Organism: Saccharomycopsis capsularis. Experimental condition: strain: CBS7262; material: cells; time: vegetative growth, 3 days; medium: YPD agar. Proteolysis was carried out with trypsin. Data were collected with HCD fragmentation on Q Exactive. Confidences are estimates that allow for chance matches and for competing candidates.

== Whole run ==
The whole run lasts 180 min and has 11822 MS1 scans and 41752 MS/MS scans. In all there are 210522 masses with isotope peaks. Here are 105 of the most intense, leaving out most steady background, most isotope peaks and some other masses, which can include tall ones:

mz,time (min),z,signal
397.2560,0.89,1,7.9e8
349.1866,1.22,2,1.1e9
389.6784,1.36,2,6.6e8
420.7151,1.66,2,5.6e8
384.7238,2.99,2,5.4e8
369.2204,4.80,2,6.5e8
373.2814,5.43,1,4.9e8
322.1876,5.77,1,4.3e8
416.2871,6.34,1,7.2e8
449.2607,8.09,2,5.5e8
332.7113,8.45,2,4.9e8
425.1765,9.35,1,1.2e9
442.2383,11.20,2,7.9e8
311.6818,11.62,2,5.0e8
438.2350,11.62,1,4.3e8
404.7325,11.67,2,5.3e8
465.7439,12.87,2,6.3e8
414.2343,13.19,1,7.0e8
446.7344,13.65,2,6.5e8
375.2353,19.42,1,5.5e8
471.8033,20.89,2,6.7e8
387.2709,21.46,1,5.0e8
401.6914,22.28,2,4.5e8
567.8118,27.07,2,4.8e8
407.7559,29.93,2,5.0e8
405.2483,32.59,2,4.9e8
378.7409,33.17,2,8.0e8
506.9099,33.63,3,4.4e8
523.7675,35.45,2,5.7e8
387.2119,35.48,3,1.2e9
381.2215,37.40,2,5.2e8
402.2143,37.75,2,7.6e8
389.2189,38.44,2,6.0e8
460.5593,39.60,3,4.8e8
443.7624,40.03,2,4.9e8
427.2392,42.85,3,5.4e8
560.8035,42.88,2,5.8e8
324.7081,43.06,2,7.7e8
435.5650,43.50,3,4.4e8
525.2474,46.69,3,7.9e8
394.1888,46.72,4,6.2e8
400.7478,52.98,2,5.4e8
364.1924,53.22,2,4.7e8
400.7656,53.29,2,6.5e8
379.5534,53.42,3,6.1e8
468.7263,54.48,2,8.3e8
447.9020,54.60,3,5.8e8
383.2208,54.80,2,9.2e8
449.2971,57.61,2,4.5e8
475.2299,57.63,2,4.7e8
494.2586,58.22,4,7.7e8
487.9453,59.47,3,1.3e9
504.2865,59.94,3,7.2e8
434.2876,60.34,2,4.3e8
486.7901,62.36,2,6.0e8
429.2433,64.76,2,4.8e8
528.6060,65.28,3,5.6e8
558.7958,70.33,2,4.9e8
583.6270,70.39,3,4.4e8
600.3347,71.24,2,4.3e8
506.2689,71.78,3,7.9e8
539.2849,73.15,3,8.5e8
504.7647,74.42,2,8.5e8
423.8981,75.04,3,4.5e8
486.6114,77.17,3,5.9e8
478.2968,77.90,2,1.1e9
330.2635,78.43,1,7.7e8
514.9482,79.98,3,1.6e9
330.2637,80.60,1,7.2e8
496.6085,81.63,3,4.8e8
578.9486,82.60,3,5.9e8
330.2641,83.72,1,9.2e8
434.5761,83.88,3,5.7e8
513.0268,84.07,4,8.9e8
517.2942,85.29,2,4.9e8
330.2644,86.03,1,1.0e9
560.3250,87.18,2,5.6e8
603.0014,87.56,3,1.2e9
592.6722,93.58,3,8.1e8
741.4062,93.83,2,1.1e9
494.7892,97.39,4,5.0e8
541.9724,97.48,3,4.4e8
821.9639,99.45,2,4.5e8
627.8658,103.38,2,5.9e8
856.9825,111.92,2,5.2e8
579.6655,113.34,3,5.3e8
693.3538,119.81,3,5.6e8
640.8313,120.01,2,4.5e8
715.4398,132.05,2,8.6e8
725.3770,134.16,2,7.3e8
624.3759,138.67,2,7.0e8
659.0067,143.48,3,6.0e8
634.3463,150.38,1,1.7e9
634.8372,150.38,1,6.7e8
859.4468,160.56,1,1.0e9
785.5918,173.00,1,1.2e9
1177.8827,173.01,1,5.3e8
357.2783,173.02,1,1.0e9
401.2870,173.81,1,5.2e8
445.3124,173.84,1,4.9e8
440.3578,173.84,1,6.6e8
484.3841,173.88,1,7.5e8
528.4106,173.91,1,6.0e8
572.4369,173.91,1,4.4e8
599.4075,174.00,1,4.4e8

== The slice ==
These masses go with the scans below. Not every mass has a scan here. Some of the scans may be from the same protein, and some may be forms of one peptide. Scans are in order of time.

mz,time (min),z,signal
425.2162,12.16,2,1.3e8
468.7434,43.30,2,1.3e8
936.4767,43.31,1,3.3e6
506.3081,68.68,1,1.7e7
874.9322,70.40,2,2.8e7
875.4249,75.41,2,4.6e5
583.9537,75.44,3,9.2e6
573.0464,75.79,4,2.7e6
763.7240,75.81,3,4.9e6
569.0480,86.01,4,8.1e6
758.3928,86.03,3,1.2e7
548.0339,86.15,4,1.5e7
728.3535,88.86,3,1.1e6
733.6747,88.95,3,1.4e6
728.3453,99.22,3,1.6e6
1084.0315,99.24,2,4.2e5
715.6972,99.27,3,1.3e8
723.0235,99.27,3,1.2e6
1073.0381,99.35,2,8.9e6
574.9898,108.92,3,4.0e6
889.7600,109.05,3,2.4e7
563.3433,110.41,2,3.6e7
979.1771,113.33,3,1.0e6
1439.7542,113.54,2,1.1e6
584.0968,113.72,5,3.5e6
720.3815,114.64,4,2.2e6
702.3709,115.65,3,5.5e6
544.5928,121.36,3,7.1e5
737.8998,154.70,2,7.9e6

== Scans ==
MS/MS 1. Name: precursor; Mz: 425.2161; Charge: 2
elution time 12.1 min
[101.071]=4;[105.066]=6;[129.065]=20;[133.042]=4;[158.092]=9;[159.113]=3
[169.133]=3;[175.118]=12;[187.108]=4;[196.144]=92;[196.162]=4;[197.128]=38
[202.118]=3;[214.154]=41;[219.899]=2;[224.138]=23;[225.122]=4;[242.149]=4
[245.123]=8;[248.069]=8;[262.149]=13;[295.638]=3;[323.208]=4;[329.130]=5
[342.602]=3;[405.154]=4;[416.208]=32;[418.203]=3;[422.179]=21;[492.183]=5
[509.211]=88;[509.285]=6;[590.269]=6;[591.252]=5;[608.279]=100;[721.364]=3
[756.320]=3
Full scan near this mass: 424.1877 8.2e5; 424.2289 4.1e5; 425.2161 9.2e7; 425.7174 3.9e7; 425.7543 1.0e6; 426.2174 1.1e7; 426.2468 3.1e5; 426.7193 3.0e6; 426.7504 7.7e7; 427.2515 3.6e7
Labelled peaks: 101.071 is a1, 133.042 is immonium C(cam), 158.092 is y1-NH3, 159.113 is internal VS-CO, 175.118 is y1, 187.108 is internal VS, 214.154 is a2, 224.138 is b2-H2O, 225.122 is b2-NH3, 242.149 is b2, 245.123 is y2-NH3, 248.069 is internal SC(cam), 262.149 is y2, 295.638 is y5-H2O^2, 323.208 is b3-H2O, 405.154 is y3-NH3, 416.208 is parent-H2O^2, 422.179 is y3, 492.183 is y4-NH3, 509.211 is y4, 590.269 is y5-H2O, 591.252 is y5-NH3, 608.279 is y5, 721.364 is y6
Rank 1: QIVSC(cam)SR
How sure: 0.99
From: Small ribosomal subunit protein RACK1 (DASC09_035280, A0AAV5QN41, Saccharomycopsis crataegensis)

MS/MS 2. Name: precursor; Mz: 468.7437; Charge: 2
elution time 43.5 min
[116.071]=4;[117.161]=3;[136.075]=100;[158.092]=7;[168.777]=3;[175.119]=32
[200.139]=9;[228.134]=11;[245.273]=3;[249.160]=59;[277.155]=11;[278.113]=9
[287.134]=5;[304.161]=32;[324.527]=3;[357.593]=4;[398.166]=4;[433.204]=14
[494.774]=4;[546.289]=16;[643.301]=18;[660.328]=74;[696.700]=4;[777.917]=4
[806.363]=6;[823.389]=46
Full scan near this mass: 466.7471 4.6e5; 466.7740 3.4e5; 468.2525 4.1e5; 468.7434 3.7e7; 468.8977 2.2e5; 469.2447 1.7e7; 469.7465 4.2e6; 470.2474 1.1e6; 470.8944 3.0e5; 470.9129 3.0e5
Labelled peaks: 136.075 is immonium Y, 158.092 is y1-NH3, 175.119 is y1, 200.139 is internal NL-CO, 228.134 is internal NL, 249.160 is a2, 277.155 is b2, 278.113 is internal YN, 287.134 is y2-NH3, 304.161 is y2, 433.204 is y3, 546.289 is y4, 643.301 is y5-NH3, 660.328 is y5, 806.363 is y6-NH3, 823.389 is y6
Rank 1: IYNLEER
How sure: 0.99
From: Small ribosomal subunit protein RACK1 (DASC09_035280, A0AAV5QN41, Saccharomycopsis crataegensis)

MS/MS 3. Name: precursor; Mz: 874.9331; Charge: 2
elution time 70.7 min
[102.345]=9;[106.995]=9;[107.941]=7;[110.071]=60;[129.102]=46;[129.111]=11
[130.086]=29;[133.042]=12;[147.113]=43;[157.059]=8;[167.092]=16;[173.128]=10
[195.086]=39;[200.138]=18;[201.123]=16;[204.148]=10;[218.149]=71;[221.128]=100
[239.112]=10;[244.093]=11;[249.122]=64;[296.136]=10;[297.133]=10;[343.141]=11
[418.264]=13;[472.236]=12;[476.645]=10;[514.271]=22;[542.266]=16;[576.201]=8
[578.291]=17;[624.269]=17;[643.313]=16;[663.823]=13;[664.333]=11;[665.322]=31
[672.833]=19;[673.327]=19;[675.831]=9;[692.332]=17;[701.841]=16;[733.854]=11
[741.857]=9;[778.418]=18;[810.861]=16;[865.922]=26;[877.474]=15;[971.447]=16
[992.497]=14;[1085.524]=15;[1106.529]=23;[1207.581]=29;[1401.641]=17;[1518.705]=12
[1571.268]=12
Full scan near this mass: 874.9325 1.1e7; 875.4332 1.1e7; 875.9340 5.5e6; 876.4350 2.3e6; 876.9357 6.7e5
Labelled peaks: 110.071 is immonium H, 129.102 is y1-H2O, 130.086 is y1-NH3, 133.042 is immonium C(cam), 147.113 is y1, 167.092 is internal GH-CO, 195.086 is internal GH, 200.138 is y2-H2O, 201.123 is y2-NH3, 218.149 is y2, 221.128 is a2, 239.112 is internal HT, 249.122 is b2, 418.264 is y4, 514.271 is a5, 542.266 is b5, 578.291 is y5, 643.313 is b6, 663.823 is y12-H2O^2, 665.322 is y6, 672.833 is y12^2, 692.332 is y13-H2O^2, 741.857 is y14-H2O^2, 778.418 is y7, 865.922 is parent-H2O^2, 877.474 is y8, 971.447 is b9, 992.497 is y9, 1106.529 is y10, 1207.581 is y11, 1401.641 is y13
Rank 1: TFVGHTNDVLSC(cam)SIAK
How sure: 0.99
From: Small ribosomal subunit protein RACK1 (DASC09_035280, A0AAV5QN41, Saccharomycopsis crataegensis)

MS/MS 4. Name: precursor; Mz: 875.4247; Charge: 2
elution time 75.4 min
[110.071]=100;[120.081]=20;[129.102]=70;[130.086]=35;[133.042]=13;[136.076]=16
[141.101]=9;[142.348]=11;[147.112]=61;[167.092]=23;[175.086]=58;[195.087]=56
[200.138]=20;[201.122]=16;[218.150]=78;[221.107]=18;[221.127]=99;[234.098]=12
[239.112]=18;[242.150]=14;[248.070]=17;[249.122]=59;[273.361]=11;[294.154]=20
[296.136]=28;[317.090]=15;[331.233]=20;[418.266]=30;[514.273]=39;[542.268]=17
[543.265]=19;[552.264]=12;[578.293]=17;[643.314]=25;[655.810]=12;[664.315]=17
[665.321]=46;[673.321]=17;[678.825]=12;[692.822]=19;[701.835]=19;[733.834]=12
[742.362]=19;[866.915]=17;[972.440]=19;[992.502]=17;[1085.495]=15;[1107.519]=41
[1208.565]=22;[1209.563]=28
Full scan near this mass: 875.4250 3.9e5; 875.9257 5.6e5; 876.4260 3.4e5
Against scan 3, the neutral mass is about 0.98 Da heavier. Shared peaks include that scan's b5, b6, y1, y2, y4, y5, y6 and y9. Shifted by that mass, divided by the ion's charge: scan 3's b9 to 972.440, y10 to 1107.519, y11 to 1208.565, y12^2 to 673.321.
Labelled peaks: 110.071 is immonium H, 120.081 is immonium F, 129.102 is y1-H2O, 130.086 is y1-NH3, 133.042 is immonium C(cam), 147.112 is y1, 167.092 is internal GH-CO, 195.087 is internal GH, 200.138 is y2-H2O, 201.122 is y2-NH3, 218.150 is y2, 221.127 is a2, 239.112 is internal HT, 248.070 is internal SC(cam), 249.122 is b2, 294.154 is internal VGH, 296.136 is internal GHT, 331.233 is y3, 418.266 is y4, 514.273 is a5, 542.268 is b5, 543.265 is b10^2, 578.293 is y5, 643.314 is b6, 664.315 is y12-H2O^2, 665.321 is y6, 673.321 is y12^2, 692.822 is y13-H2O^2, 701.835 is y13^2, 742.362 is y14-H2O^2, 866.915 is parent-NH3^2, 972.440 is b9, 992.502 is y9, 1107.519 is y10, 1208.565 is y11, 1209.563 is y11 13C
Rank 1: TFVGHTN(deam)DVLSC(cam)SIAK
How sure: 0.99
From: Small ribosomal subunit protein RACK1 (DASC09_035280, A0AAV5QN41, Saccharomycopsis crataegensis)

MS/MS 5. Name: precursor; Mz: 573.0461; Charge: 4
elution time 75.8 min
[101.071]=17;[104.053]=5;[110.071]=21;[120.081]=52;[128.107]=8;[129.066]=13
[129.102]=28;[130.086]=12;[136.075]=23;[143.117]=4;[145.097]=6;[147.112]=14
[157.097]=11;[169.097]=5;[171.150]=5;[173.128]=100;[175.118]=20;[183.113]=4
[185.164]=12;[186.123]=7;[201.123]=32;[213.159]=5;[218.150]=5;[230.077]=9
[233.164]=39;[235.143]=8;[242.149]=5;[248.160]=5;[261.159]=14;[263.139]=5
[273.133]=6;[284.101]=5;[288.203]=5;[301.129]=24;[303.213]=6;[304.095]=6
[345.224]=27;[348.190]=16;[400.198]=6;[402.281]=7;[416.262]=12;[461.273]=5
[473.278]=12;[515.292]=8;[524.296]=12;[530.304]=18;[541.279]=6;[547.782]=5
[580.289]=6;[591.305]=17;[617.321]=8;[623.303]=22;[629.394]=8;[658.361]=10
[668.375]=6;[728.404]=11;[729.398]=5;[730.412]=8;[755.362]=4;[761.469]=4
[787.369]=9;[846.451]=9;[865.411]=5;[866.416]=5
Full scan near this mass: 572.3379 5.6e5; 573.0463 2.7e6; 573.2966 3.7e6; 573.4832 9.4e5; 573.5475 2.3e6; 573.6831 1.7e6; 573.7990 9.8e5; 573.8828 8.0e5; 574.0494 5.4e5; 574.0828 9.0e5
Labelled peaks: 101.071 is immonium Q, 104.053 is immonium M, 110.071 is immonium H, 120.081 is immonium F, 129.102 is y1-H2O, 130.086 is y1-NH3, 147.112 is y1, 173.128 is a2, 183.113 is b2-H2O, 201.123 is b2, 303.213 is y2, 348.190 is b3, 402.281 is y3, 461.273 is b4, 591.305 is y10-CH4SO^2, 623.303 is y10^2, 668.375 is y5, 787.369 is y13^2, 865.411 is y15^2
Rank 1: SIFIVGVDNVSSQQM(ox)HEVRK
How sure: 0.99
From: 60S acidic ribosomal protein P0 (DASC09_061210, A0AAV5QWH3, Saccharomycopsis crataegensis)

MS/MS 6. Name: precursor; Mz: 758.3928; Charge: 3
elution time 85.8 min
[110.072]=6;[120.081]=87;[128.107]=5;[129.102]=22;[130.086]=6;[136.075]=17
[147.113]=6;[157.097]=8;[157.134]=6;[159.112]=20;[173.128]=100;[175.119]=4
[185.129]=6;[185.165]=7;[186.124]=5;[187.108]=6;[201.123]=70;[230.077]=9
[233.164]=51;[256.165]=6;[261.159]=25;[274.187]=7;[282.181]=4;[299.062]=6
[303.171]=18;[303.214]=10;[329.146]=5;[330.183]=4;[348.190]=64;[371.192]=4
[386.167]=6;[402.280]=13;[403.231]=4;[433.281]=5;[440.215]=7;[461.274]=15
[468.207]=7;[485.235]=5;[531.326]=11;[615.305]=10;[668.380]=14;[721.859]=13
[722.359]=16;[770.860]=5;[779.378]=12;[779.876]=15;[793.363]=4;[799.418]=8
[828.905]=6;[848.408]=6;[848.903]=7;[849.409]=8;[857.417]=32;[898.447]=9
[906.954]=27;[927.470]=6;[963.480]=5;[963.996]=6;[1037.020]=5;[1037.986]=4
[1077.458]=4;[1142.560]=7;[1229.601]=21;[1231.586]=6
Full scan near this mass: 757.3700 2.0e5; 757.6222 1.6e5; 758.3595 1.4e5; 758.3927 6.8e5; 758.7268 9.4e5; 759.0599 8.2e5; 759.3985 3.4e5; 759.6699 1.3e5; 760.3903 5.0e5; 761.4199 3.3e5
Relative to scan 5, the neutral mass is about 16.00 Da lighter. The peaks in common include that scan's b2, b3, b4, y1, y2, y3 and y5. Moved by the same mass, divided by the ion's charge: that scan's y10^2 to 615.305, y13^2 to 779.378, y15^2 to 857.417.
Labelled peaks: 110.072 is immonium H, 120.081 is immonium F, 129.102 is y1-H2O, 130.086 is y1-NH3, 147.113 is y1, 157.097 is internal VG, 159.112 is internal VS-CO, 173.128 is a2, 187.108 is internal VS, 201.123 is b2, 230.077 is internal DN, 233.164 is internal IF-CO, 256.165 is internal VGV, 261.159 is internal IF, 303.214 is y2, 329.146 is internal VDN, 330.183 is b3-H2O, 348.190 is b3, 371.192 is internal VGVD, 386.167 is internal GVDN, 402.280 is y3, 433.281 is a4, 461.274 is b4, 531.326 is y4, 615.305 is y10^2, 668.380 is y5, 721.859 is y12^2, 722.359 is y12^2 13C, 770.860 is y13-NH3^2, 779.378 is y13^2, 779.876 is y13^2 13C, 799.418 is y6, 828.905 is y14^2, 848.408 is y15-H2O^2, 848.903 is y15-NH3^2, 849.409 is y15-NH3^2 13C, 857.417 is y15^2, 898.447 is y16-NH3^2, 906.954 is y16^2, 927.470 is y7, 963.480 is y17^2, 1037.020 is y18^2, 1142.560 is y9, 1229.601 is y10
Rank 1: SIFIVGVDNVSSQQMHEVRK
How sure: 0.99
From: 60S acidic ribosomal protein P0 (DASC09_061210, A0AAV5QWH3, Saccharomycopsis crataegensis)

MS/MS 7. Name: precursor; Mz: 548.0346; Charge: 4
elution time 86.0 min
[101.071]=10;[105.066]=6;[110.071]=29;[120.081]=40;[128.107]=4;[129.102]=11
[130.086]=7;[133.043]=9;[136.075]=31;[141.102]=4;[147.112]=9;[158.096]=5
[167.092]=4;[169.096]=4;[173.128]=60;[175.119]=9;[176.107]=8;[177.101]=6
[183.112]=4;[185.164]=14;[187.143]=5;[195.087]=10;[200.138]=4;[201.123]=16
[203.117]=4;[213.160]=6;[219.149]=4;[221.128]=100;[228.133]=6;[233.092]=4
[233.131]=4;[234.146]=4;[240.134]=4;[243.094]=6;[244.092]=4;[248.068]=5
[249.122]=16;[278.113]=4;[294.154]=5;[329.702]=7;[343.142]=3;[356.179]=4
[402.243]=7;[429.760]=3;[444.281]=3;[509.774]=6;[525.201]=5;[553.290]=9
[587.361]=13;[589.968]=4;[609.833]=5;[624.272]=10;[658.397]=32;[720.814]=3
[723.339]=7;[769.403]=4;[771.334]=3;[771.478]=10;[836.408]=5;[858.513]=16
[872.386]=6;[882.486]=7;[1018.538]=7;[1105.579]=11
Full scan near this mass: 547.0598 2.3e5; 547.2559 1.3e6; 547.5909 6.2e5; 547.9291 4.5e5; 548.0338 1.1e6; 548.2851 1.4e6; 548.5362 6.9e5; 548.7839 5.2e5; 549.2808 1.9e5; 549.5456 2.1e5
Compared with scan 3, this peptide measures about 440.26 Da heavier. Recurring here: that scan's b2. Shifted by that mass: that scan's y1 to 587.361 (y4 here), y2 to 658.397 (y5 here), y4 to 858.513 (y7 here), y5 to 1018.538 (y8 here), y6 to 1105.579 (y9 here).
Labelled peaks: 110.071 is immonium H, 120.081 is immonium F, 133.043 is immonium C(cam), 167.092 is internal GH-CO, 173.128 is internal LS-CO, 175.119 is y1, 183.112 is internal LS-H2O, 185.164 is internal VL-CO, 195.087 is internal GH, 200.138 is internal NL-CO, 201.123 is internal LS, 213.160 is internal VL, 221.128 is a2, 228.133 is internal NL, 248.068 is internal SC(cam), 249.122 is b2, 294.154 is internal VGH, 329.702 is y5^2, 402.243 is y3, 429.760 is y7^2, 509.774 is y8^2, 553.290 is y9^2, 587.361 is y4, 609.833 is y10^2, 658.397 is y5, 771.478 is y6, 858.513 is y7, 872.386 is b8, 1018.538 is y8, 1105.579 is y9
Rank 1: TFVGHTNDVLSC(cam)SIAK(cam)NLR
How sure: 0.90
From: Small ribosomal subunit protein RACK1 (DASC09_035280, A0AAV5QN41, Saccharomycopsis crataegensis)

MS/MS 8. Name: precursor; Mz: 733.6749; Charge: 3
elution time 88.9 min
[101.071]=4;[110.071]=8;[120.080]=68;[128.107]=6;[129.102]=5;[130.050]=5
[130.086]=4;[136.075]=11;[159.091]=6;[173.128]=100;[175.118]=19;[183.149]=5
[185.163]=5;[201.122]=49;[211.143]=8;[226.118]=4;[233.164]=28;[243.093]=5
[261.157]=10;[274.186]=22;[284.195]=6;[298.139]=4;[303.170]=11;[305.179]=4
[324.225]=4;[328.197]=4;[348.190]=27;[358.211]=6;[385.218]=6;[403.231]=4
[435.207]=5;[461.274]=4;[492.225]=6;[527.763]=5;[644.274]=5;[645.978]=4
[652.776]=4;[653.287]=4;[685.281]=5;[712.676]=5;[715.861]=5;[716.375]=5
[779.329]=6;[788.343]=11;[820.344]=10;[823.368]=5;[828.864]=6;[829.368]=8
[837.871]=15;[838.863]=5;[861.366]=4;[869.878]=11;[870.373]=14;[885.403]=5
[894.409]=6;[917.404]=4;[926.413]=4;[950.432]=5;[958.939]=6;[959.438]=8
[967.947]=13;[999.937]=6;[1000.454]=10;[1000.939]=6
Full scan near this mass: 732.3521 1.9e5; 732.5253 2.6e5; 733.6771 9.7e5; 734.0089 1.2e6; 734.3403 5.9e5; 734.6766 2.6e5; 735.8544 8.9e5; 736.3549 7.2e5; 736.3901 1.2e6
Labelled peaks: 101.071 is immonium Q, 110.071 is immonium H, 120.080 is immonium F, 173.128 is a2, 175.118 is y1, 201.122 is b2, 233.164 is internal IF-CO, 261.157 is internal IF, 274.186 is y2, 348.190 is b3, 385.218 is y3-H2O, 403.231 is y3, 461.274 is b4, 788.343 is y14-CH4SO^2, 820.344 is y14^2, 837.871 is y15-CH4SO^2, 861.366 is y15-NH3^2, 869.878 is y15^2, 870.373 is y15^2 13C, 917.404 is y16-H2O^2, 926.413 is y16^2, 967.947 is y17-CH4SO^2, 999.937 is y17^2
Rank 1: SIFIVGVDNVSSQQM(ox)HEVR plus a calcium ion in place of two protons (+37.947 Da), site not determined
How sure: 0.40
From: 60S acidic ribosomal protein P0 (DASC09_061210, A0AAV5QWH3, Saccharomycopsis crataegensis), if the peptide is right

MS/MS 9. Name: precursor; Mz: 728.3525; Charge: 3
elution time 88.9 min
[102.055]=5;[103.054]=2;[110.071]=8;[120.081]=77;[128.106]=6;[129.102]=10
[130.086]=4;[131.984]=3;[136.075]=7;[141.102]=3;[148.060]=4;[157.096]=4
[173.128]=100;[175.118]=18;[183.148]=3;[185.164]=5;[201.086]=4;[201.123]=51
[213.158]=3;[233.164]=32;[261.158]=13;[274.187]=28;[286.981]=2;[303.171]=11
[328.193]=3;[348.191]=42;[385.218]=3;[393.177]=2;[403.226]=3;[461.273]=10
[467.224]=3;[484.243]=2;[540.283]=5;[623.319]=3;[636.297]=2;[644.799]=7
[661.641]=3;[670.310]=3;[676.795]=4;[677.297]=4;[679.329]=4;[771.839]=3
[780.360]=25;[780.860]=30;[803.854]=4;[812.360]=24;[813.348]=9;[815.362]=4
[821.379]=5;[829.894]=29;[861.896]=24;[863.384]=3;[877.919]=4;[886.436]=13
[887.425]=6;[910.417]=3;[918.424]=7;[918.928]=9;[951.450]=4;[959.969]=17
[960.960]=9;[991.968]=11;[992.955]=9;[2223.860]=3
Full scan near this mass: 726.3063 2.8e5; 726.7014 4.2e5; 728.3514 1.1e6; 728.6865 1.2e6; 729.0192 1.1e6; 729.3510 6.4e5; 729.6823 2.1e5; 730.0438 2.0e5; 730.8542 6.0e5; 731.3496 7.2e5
Labelled peaks: 102.055 is immonium E, 110.071 is immonium H, 120.081 is immonium F, 129.102 is internal VG-CO, 157.096 is internal VG, 173.128 is a2, 175.118 is y1, 185.164 is internal IV-CO, 201.123 is b2, 213.158 is internal IV, 233.164 is internal IF-CO, 261.158 is internal IF, 274.187 is y2, 348.191 is b3, 385.218 is y3-H2O, 403.226 is y3, 461.273 is b4, 540.283 is y4, 623.319 is y5-CH4SO, 780.360 is y14-CH4SO^2, 780.860 is y14-CH4SO^2 13C, 803.854 is y14-NH3^2, 812.360 is y14^2, 829.894 is y15-CH4SO^2, 861.896 is y15^2, 886.436 is y16-CH4SO^2, 918.424 is y16^2, 918.928 is y16^2 13C, 959.969 is y17-CH4SO^2, 991.968 is y17^2
Rank 1: SIFIVGVDNVSSQQM(ox)HEVR plus a sodium ion in place of a proton (+21.982 Da), site not determined
How sure: 0.40
From: 60S acidic ribosomal protein P0 (DASC09_061210, A0AAV5QWH3, Saccharomycopsis crataegensis), if the peptide is right

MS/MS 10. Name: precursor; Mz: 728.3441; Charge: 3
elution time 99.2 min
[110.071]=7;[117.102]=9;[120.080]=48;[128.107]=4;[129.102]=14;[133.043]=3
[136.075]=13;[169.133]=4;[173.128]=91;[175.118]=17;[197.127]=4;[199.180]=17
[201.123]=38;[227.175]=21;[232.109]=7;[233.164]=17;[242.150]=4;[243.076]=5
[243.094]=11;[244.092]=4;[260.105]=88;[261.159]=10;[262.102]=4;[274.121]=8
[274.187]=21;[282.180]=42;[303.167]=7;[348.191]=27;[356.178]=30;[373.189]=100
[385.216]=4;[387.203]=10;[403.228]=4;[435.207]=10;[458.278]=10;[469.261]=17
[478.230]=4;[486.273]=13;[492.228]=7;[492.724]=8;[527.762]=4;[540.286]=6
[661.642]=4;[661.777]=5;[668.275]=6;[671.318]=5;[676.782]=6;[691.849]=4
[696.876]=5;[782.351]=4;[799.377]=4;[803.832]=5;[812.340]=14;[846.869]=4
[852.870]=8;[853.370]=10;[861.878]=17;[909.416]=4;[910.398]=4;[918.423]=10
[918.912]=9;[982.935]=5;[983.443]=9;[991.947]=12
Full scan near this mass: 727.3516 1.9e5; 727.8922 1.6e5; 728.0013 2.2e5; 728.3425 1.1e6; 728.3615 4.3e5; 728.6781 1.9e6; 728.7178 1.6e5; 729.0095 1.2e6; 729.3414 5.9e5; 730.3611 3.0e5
Against scan 6, this peptide measures about 90.15 Da lighter. Shared peaks include scan 6's b2 and b3. Shifted by that mass, divided by the ion's charge: scan 6's y15^2 to 812.340 (y14^2 here), y16^2 to 861.878 (y15^2 here), y17^2 to 918.423 (y16^2 here), y18^2 to 991.947 (y17^2 here).
Labelled peaks: 110.071 is immonium H, 120.080 is immonium F, 173.128 is a2, 175.118 is y1, 201.123 is b2, 274.187 is y2, 348.191 is b3, 385.216 is y3-H2O, 403.228 is y3, 540.286 is y4, 661.642 is y17^3, 671.318 is y5, 782.351 is y6-NH3, 799.377 is y6, 803.832 is y14-NH3^2, 812.340 is y14^2, 852.870 is y15-H2O^2, 853.370 is y15-NH3^2, 861.878 is y15^2, 909.416 is y16-H2O^2, 918.423 is y16^2, 982.935 is y17-H2O^2, 983.443 is b9, 991.947 is y17^2
Rank 1: SIFIVGVDNVSSQQMHEVR and a calcium ion in place of two protons (+37.947 Da), position not fixed by the fragments
How sure: 0.90
From: 60S acidic ribosomal protein P0 (DASC09_061210, A0AAV5QWH3, Saccharomycopsis crataegensis)

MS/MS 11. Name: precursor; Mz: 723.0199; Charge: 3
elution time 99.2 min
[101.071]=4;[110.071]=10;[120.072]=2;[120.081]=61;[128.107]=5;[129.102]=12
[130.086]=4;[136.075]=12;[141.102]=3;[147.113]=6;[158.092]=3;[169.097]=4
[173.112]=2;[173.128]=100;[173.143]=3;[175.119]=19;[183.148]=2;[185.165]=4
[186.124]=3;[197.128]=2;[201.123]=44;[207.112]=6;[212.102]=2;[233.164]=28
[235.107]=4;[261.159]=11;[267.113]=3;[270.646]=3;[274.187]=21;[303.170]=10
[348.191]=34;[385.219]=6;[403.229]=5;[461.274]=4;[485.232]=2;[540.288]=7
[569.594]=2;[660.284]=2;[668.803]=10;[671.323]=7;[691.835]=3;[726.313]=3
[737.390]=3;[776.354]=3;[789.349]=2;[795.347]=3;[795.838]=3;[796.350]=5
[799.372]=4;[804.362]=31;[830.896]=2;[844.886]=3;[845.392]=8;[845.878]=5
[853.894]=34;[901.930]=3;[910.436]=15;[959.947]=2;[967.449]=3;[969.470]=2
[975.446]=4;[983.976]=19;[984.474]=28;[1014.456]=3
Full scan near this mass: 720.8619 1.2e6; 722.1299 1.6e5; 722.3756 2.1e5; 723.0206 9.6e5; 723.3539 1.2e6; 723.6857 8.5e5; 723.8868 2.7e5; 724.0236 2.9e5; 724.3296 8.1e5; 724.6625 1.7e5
Compared with scan 10, the neutral mass is about 15.97 Da lighter. Shared peaks include that scan's b2, b3, y1, y2, y3, y4 and y5. Shifted by that mass, divided by the ion's charge: that scan's y14^2 to 804.362, y15^2 to 853.894, y16^2 to 910.436, y17^2 to 983.976.
Labelled peaks: 101.071 is immonium Q, 110.071 is immonium H, 120.081 is immonium F, 158.092 is y1-NH3, 173.128 is a2, 175.119 is y1, 201.123 is b2, 233.164 is internal IF-CO, 261.159 is internal IF, 270.646 is y4^2, 274.187 is y2, 348.191 is b3, 385.219 is y3-H2O, 403.229 is y3, 461.274 is b4, 540.288 is y4, 671.323 is y5, 726.313 is y12^2, 804.362 is y14^2, 844.886 is y15-H2O^2, 853.894 is y15^2, 901.930 is y16-NH3^2, 910.436 is y16^2, 983.976 is y17^2, 984.474 is y17^2 13C
Rank 1: SIFIVGVDNVSSQQMHEVR plus a sodium ion in place of a proton (+21.982 Da), site not determined
How sure: 0.90
From: 60S acidic ribosomal protein P0 (DASC09_061210, A0AAV5QWH3, Saccharomycopsis crataegensis)

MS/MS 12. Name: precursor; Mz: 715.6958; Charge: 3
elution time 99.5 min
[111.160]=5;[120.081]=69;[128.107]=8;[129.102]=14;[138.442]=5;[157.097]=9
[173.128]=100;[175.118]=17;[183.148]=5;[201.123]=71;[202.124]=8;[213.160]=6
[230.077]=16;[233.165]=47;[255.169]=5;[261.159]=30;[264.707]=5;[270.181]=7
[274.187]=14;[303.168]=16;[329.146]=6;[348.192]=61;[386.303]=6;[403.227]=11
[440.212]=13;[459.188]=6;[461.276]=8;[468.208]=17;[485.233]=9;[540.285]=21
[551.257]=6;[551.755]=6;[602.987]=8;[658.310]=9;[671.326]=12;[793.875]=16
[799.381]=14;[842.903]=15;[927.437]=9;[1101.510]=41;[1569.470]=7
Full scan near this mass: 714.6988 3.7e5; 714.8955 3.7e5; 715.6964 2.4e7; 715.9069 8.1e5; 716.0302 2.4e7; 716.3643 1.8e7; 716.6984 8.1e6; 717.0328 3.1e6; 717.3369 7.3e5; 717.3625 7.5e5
Compared with scan 11, this peptide measures about 21.97 Da lighter. Shared peaks include scan 11's b2, b3, b4, y1, y2, y3, y4 and y5. Moved by the same mass, divided by the ion's charge: scan 11's y15^2 to 842.903.
Labelled peaks: 120.081 is immonium F, 129.102 is internal VG-CO, 157.097 is internal VG, 173.128 is a2, 175.118 is y1, 201.123 is b2, 202.124 is b2 13C, 213.160 is internal IV, 230.077 is internal DN, 233.165 is internal IF-CO, 261.159 is internal IF, 270.181 is internal IVG, 274.187 is y2, 329.146 is internal VDN, 348.192 is b3, 403.227 is y3, 461.276 is b4, 540.285 is y4, 551.257 is y9^2, 551.755 is y9^2 13C, 671.326 is y5, 799.381 is y6, 842.903 is y15^2, 927.437 is y7, 1101.510 is y9
Rank 1: SIFIVGVDNVSSQQMHEVR
How sure: 0.99
From: 60S acidic ribosomal protein P0 (DASC09_061210, A0AAV5QWH3, Saccharomycopsis crataegensis)

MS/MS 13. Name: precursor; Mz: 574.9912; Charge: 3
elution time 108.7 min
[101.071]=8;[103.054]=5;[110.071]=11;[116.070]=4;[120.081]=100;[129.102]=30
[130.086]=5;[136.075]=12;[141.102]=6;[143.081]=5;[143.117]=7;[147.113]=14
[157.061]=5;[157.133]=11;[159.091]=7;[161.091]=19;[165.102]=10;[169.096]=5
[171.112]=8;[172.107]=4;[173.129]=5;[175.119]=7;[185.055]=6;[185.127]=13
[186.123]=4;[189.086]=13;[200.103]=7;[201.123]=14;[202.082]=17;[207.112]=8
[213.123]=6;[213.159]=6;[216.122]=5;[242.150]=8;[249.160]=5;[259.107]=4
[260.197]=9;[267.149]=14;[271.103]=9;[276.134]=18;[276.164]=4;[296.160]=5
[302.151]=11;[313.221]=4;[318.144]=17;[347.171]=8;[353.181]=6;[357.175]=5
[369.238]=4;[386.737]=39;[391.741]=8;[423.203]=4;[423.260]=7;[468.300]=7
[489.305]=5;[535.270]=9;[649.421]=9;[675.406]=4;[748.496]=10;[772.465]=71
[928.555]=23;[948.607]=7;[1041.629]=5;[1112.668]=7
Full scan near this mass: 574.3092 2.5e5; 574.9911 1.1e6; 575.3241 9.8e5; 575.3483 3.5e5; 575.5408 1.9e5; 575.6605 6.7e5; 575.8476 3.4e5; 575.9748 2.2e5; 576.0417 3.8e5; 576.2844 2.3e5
Labelled peaks: 101.071 is immonium Q, 120.081 is immonium F, 143.117 is internal IG-CO, 157.133 is internal AI-CO, 161.091 is a2, 171.112 is internal IG, 172.107 is internal QA-CO, 175.119 is y1, 185.127 is internal AI, 186.123 is y3-H2O^2, 189.086 is b2, 200.103 is internal QA, 242.150 is internal AIG, 276.134 is internal FQ, 276.164 is y2, 318.144 is b3-H2O, 347.171 is internal FQA, 386.737 is y6^2, 423.203 is internal FFQ, 675.406 is y5, 772.465 is y6, 928.555 is y8, 1041.629 is y9, 1112.668 is y10
Rank 1: TSFFQAIGVPTK(cam)ITR
How sure: 0.70
From: 60S acidic ribosomal protein P0 (DASC09_061210, A0AAV5QWH3, Saccharomycopsis crataegensis), if the peptide is right

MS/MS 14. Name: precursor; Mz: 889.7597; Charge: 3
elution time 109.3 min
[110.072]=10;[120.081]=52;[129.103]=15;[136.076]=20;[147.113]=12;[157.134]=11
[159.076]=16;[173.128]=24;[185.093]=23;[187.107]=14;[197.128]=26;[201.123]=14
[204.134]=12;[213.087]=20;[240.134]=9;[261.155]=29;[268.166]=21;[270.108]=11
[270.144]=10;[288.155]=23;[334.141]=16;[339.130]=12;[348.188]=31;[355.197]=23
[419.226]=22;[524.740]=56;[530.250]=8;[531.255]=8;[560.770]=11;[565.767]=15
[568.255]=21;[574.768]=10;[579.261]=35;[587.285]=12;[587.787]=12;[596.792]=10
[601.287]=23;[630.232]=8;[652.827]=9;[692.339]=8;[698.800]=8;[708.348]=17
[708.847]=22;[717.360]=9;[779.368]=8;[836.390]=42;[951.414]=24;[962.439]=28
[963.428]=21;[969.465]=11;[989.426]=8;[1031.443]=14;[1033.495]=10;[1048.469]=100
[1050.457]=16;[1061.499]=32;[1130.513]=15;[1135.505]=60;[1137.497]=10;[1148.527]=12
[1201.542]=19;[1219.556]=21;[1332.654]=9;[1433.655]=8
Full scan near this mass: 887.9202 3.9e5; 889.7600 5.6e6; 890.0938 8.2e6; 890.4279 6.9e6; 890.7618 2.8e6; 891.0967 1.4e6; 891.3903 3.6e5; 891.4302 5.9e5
Labelled peaks: -
Rank 1: unknown

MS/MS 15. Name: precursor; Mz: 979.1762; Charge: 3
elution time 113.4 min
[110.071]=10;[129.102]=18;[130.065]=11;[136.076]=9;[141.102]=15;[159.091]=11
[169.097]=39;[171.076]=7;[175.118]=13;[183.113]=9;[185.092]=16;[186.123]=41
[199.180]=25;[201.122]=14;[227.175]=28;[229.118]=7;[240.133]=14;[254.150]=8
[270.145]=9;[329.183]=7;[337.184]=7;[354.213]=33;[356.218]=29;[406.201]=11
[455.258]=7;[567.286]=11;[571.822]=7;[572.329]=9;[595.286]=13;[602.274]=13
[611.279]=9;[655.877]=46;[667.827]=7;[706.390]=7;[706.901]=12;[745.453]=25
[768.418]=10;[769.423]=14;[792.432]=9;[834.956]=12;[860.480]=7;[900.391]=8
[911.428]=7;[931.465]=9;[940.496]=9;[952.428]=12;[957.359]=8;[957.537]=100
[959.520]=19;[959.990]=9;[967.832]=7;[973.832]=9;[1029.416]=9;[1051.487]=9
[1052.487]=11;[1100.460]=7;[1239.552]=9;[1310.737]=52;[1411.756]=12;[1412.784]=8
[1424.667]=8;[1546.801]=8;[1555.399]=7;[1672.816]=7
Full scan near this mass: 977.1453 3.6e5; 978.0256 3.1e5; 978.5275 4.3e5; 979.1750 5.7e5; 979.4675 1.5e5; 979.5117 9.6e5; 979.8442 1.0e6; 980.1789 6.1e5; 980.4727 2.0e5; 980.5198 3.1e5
Labelled peaks: 110.071 is immonium H, 159.091 is immonium W, 175.118 is y1, 254.150 is b3-H2O, 270.145 is internal TPA, 354.213 is internal PAK(cam), 406.201 is y4, 455.258 is internal TPAK(cam), 567.286 is a6, 571.822 is y10^2, 595.286 is b6, 611.279 is b12-H2O^2, 655.877 is y12^2, 667.827 is b13-H2O^2, 706.390 is y13^2, 745.453 is y7, 792.432 is y15^2, 860.480 is y8, 940.496 is y9-NH3, 952.428 is b9, 957.537 is y9, 1051.487 is b10, 1052.487 is b10 13C, 1239.552 is b12, 1310.737 is y12
Rank 1: GTLEGHNGWVTSLATTPAK(cam)PDLLLSGSR
How sure: 0.40
From: Small ribosomal subunit protein RACK1 (DASC09_035280, A0AAV5QN41, Saccharomycopsis crataegensis), if the peptide is right

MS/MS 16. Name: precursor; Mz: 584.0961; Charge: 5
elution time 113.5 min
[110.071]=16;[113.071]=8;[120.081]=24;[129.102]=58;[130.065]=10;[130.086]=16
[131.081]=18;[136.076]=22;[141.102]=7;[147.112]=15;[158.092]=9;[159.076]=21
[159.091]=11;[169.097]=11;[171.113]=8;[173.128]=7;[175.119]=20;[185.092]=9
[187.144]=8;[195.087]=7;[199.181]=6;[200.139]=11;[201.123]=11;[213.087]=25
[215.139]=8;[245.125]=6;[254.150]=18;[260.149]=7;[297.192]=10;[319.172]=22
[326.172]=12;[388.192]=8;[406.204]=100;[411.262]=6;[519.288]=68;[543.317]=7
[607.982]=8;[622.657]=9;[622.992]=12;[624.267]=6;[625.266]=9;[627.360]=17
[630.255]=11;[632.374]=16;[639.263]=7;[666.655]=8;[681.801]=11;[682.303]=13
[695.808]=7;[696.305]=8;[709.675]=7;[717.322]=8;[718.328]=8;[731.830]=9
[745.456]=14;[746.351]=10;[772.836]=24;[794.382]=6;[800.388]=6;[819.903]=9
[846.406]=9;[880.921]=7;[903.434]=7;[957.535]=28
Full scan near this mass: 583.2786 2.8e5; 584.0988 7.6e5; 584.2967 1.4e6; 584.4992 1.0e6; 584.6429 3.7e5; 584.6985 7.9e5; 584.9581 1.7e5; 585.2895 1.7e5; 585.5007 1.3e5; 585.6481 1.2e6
Labelled peaks: 110.071 is immonium H, 131.081 is a2, 141.102 is internal PA-CO, 158.092 is y1-NH3, 159.076 is b2, 159.091 is immonium W, 169.097 is internal PA, 173.128 is internal VT-CO, 175.119 is y1, 185.092 is internal PD-CO, 187.144 is internal TL-CO, 195.087 is internal GH, 200.139 is internal AK, 201.123 is internal VT, 213.087 is internal PD, 215.139 is internal TL, 245.125 is y2-NH3, 254.150 is b3-H2O, 260.149 is y5^2, 297.192 is internal PAK, 319.172 is y3, 326.172 is internal PDL, 388.192 is y4-H2O, 406.204 is y4, 519.288 is y5, 543.317 is y10^2, 627.360 is y12^2, 630.255 is b12-H2O^2, 632.374 is y6, 639.263 is b12^2, 695.808 is b13^2, 696.305 is b13^2 13C, 745.456 is y7, 772.836 is b15-H2O^2, 957.535 is y9
Rank 1: GTLEGHNGWVTSLATTPAKPDLLLSGSR + a calcium ion in place of two protons (+37.947 Da) (site open)
How sure: 0.40
From: Small ribosomal subunit protein RACK1 (DASC09_035280, A0AAV5QN41, Saccharomycopsis crataegensis), if the peptide is right

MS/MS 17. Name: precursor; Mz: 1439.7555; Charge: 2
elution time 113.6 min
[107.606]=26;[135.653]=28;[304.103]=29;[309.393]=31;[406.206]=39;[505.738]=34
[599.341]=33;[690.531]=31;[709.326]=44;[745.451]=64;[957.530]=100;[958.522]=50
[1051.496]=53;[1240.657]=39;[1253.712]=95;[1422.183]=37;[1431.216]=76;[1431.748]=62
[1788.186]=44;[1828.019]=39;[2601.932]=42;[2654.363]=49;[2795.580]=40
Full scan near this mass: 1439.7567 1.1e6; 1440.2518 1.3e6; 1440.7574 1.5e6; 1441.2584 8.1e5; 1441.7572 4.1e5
Labelled peaks: 406.206 is y4, 709.326 is b7, 745.451 is y7, 957.530 is y9, 1051.496 is b10, 1253.712 is y12, 1431.216 is parent-NH3^2, 1828.019 is y18
Rank 1: GTLEGHNGWVTSLATTPAKPDLLLSGSR
How sure: 0.60
From: Small ribosomal subunit protein RACK1 (DASC09_035280, A0AAV5QN41, Saccharomycopsis crataegensis), if the peptide is right

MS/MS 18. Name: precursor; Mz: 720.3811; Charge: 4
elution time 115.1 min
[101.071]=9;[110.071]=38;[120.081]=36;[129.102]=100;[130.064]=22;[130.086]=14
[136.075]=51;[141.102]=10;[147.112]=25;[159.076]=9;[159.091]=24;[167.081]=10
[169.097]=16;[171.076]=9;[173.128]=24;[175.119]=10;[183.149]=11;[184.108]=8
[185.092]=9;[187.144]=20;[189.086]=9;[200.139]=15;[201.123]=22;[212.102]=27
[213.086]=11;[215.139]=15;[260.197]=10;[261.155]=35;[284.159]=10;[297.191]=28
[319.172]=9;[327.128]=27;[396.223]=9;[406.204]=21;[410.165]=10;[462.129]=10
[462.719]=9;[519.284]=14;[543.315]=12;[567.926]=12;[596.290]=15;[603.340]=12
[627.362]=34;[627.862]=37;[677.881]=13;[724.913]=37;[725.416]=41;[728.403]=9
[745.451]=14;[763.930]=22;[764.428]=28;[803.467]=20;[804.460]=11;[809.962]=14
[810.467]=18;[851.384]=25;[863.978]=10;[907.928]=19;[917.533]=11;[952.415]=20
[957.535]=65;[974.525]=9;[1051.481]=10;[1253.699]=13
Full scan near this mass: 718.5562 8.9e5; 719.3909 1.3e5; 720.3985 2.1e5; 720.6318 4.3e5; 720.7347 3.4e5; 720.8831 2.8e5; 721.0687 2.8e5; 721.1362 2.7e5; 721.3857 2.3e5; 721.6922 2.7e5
Labelled peaks: 110.071 is immonium H, 159.076 is b2, 159.091 is immonium W, 175.119 is y1, 297.191 is internal PAK, 319.172 is y3, 406.204 is y4, 519.284 is y5, 543.315 is y10^2, 627.362 is y12^2, 627.862 is y12^2 13C, 677.881 is y13^2, 728.403 is y14^2, 745.451 is y7, 763.930 is y15^2, 764.428 is y15^2 13C, 863.978 is y17^2, 952.415 is b9, 957.535 is y9, 1051.481 is b10, 1253.699 is y12
Rank 1: GTLEGHNGWVTSLATTPAKPDLLLSGSR
How sure: 0.99
From: Small ribosomal subunit protein RACK1 (DASC09_035280, A0AAV5QN41, Saccharomycopsis crataegensis)

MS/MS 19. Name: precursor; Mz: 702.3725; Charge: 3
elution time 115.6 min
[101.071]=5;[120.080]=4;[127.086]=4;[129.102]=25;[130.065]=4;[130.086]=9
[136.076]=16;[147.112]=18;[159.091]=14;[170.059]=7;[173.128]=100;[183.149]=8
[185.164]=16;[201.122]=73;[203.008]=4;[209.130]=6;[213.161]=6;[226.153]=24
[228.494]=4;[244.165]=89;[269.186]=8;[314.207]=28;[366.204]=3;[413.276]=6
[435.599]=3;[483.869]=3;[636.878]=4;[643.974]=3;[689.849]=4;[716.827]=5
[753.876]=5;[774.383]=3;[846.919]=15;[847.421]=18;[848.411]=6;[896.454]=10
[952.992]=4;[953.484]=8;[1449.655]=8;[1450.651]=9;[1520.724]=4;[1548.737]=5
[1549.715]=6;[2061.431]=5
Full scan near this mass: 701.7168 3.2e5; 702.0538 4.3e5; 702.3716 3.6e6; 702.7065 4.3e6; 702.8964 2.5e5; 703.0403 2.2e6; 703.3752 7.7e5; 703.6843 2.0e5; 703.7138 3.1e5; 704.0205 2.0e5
Labelled peaks: 101.071 is immonium Q, 129.102 is y1-H2O, 130.086 is y1-NH3, 136.076 is immonium Y, 147.112 is y1, 159.091 is immonium W, 173.128 is a2, 185.164 is internal IV-CO, 201.122 is b2, 213.161 is internal IV, 226.153 is y2-H2O, 244.165 is y2, 314.207 is b3, 413.276 is b4, 689.849 is y12^2, 753.876 is y13^2, 846.919 is y14^2, 847.421 is y14^2 13C, 896.454 is y15^2, 952.992 is y16^2
Rank 1: SLIVWQLTRD(me)DSNYGVPK
How sure: 0.15
Alternative assignments: SLIVWQLTRDD(me)SNYGVPK (confidence 0.15); SLIVWQLTR(me)DDSNYGVPK (confidence 0.05)
Positional isomers that this scan does not fully resolve.
From: Small ribosomal subunit protein RACK1 (DASC09_035280, A0AAV5QN41, Saccharomycopsis crataegensis), if the peptide is right

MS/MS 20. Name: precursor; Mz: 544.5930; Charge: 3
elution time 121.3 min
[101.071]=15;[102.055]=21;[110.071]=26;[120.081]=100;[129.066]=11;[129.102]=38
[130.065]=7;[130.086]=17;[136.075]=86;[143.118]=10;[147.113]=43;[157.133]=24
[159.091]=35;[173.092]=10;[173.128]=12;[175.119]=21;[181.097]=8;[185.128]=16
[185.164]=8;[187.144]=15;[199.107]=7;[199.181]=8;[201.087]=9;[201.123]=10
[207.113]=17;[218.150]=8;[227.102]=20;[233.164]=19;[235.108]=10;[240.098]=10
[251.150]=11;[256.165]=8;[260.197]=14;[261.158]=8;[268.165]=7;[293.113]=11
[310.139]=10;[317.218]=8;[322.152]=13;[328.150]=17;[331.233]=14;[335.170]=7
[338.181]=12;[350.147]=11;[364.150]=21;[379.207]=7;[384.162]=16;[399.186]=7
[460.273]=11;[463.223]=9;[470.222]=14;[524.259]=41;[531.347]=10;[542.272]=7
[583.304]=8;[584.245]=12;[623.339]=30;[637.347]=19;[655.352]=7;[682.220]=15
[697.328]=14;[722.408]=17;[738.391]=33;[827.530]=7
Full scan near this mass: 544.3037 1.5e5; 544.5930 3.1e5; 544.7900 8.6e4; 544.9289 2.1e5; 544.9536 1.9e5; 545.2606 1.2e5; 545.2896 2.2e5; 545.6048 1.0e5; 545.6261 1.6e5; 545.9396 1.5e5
Labelled peaks: -
Rank 1: none found

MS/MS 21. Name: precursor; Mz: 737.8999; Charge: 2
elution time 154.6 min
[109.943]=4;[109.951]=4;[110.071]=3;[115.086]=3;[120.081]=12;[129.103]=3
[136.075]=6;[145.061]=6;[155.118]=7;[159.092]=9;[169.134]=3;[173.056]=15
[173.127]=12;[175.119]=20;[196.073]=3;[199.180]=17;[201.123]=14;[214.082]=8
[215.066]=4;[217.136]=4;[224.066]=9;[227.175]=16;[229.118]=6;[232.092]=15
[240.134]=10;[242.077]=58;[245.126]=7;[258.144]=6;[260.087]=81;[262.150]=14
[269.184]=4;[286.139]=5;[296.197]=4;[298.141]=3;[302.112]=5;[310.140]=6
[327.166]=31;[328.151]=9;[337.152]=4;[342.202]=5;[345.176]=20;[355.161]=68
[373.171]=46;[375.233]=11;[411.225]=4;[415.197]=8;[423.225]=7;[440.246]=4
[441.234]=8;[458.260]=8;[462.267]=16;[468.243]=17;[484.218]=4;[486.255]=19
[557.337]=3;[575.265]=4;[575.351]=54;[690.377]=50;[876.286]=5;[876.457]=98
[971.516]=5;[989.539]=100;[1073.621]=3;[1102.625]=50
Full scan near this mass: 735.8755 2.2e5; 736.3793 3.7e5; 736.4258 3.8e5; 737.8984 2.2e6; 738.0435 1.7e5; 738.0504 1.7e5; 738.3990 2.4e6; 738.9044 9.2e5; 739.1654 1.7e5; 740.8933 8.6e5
Labelled peaks: 145.061 is a2, 159.092 is immonium W, 173.056 is b2, 173.127 is internal SI-CO, 175.119 is y1, 199.180 is internal II-CO, 201.123 is internal SI, 227.175 is internal II, 229.118 is internal DL, 232.092 is a3, 240.134 is internal GSI-H2O, 242.077 is b3-H2O, 245.126 is y2-NH3, 258.144 is internal GSI, 260.087 is b3, 262.150 is y2, 302.112 is internal WD, 345.176 is a4, 355.161 is b4-H2O, 373.171 is b4, 375.233 is y3, 415.197 is internal LWD, 458.260 is a5, 462.267 is y4, 468.243 is b5-H2O, 486.255 is b5, 557.337 is y5-H2O, 575.351 is y5, 690.377 is y6, 876.457 is y7, 989.539 is y8, 1102.625 is y9
Rank 1: DGSIILWDLSLSR
How sure: 0.99
From: Small ribosomal subunit protein RACK1 (DASC09_035280, A0AAV5QN41, Saccharomycopsis crataegensis)

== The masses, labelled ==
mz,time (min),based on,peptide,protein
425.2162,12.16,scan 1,QIVSC(cam)SR,Small ribosomal subunit protein RACK1 (A0AAV5QN41)
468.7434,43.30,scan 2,IYNLEER,Small ribosomal subunit protein RACK1 (A0AAV5QN41)
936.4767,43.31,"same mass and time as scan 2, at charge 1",IYNLEER,Small ribosomal subunit protein RACK1 (A0AAV5QN41)
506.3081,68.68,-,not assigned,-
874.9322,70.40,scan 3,TFVGHTNDVLSC(cam)SIAK,Small ribosomal subunit protein RACK1 (A0AAV5QN41)
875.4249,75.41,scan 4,TFVGHTN(deam)DVLSC(cam)SIAK,Small ribosomal subunit protein RACK1 (A0AAV5QN41)
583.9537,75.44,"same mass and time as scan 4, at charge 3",TFVGHTN(deam)DVLSC(cam)SIAK,Small ribosomal subunit protein RACK1 (A0AAV5QN41)
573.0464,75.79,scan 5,SIFIVGVDNVSSQQM(ox)HEVRK,60S acidic ribosomal protein P0 (A0AAV5QWH3)
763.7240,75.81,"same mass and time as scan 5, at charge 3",SIFIVGVDNVSSQQM(ox)HEVRK,60S acidic ribosomal protein P0 (A0AAV5QWH3)
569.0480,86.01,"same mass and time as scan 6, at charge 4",SIFIVGVDNVSSQQMHEVRK,60S acidic ribosomal protein P0 (A0AAV5QWH3)
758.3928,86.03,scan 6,SIFIVGVDNVSSQQMHEVRK,60S acidic ribosomal protein P0 (A0AAV5QWH3)
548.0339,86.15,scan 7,TFVGHTNDVLSC(cam)SIAK(cam)NLR,Small ribosomal subunit protein RACK1 (A0AAV5QN41)
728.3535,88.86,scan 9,"SIFIVGVDNVSSQQM(ox)HEVR, carrying a sodium ion in place of a proton (+21.982 Da) at an undetermined site (only a guess)","60S acidic ribosomal protein P0 (A0AAV5QWH3), if the peptide is right"
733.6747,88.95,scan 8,SIFIVGVDNVSSQQM(ox)HEVR with a calcium ion in place of two protons (+37.947 Da); the site is not settled (only a guess),"60S acidic ribosomal protein P0 (A0AAV5QWH3), if the peptide is right"
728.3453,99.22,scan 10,"SIFIVGVDNVSSQQMHEVR, carrying a calcium ion in place of two protons (+37.947 Da) at an undetermined site",60S acidic ribosomal protein P0 (A0AAV5QWH3)
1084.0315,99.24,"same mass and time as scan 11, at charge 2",SIFIVGVDNVSSQQMHEVR with a sodium ion in place of a proton (+21.982 Da) (unlocalised),60S acidic ribosomal protein P0 (A0AAV5QWH3)
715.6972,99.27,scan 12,SIFIVGVDNVSSQQMHEVR,60S acidic ribosomal protein P0 (A0AAV5QWH3)
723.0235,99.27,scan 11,"SIFIVGVDNVSSQQMHEVR, carrying a sodium ion in place of a proton (+21.982 Da) at an undetermined site",60S acidic ribosomal protein P0 (A0AAV5QWH3)
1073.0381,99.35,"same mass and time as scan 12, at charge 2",SIFIVGVDNVSSQQMHEVR,60S acidic ribosomal protein P0 (A0AAV5QWH3)
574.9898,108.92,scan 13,TSFFQAIGVPTK(cam)ITR (uncertain),"60S acidic ribosomal protein P0 (A0AAV5QWH3), if the peptide is right"
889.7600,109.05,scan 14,not assigned,-
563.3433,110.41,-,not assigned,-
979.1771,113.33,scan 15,GTLEGHNGWVTSLATTPAK(cam)PDLLLSGSR (only a guess),"Small ribosomal subunit protein RACK1 (A0AAV5QN41), if the peptide is right"
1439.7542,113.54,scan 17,GTLEGHNGWVTSLATTPAKPDLLLSGSR (uncertain),"Small ribosomal subunit protein RACK1 (A0AAV5QN41), if the peptide is right"
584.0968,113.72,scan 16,GTLEGHNGWVTSLATTPAKPDLLLSGSR with a calcium ion in place of two protons (+37.947 Da); the site is not settled (only a guess),"Small ribosomal subunit protein RACK1 (A0AAV5QN41), if the peptide is right"
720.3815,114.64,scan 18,GTLEGHNGWVTSLATTPAKPDLLLSGSR,Small ribosomal subunit protein RACK1 (A0AAV5QN41)
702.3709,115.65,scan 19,SLIVWQLTRD(me)DSNYGVPK (only a guess),"Small ribosomal subunit protein RACK1 (A0AAV5QN41), if the peptide is right"
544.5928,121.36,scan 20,not assigned,-
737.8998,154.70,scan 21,DGSIILWDLSLSR,Small ribosomal subunit protein RACK1 (A0AAV5QN41)

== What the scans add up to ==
- Scans 1, 2, 3, 4, 7, 18 and 21: 6 peptides of Small ribosomal subunit protein RACK1 (DASC09_035280, A0AAV5QN41, Saccharomycopsis crataegensis). These scans cover residues 11-38, 102-127, 213-225 and 258-264 of its 313 residues. Scans 15, 16, 17 and 19 may belong here too.
- Scans 5, 6, 10, 11 and 12: 2 peptides of 60S acidic ribosomal protein P0 (DASC09_061210, A0AAV5QWH3, Saccharomycopsis crataegensis). These scans cover residues 24-43 of its 310 residues. Scans 8, 9 and 13 may belong here too.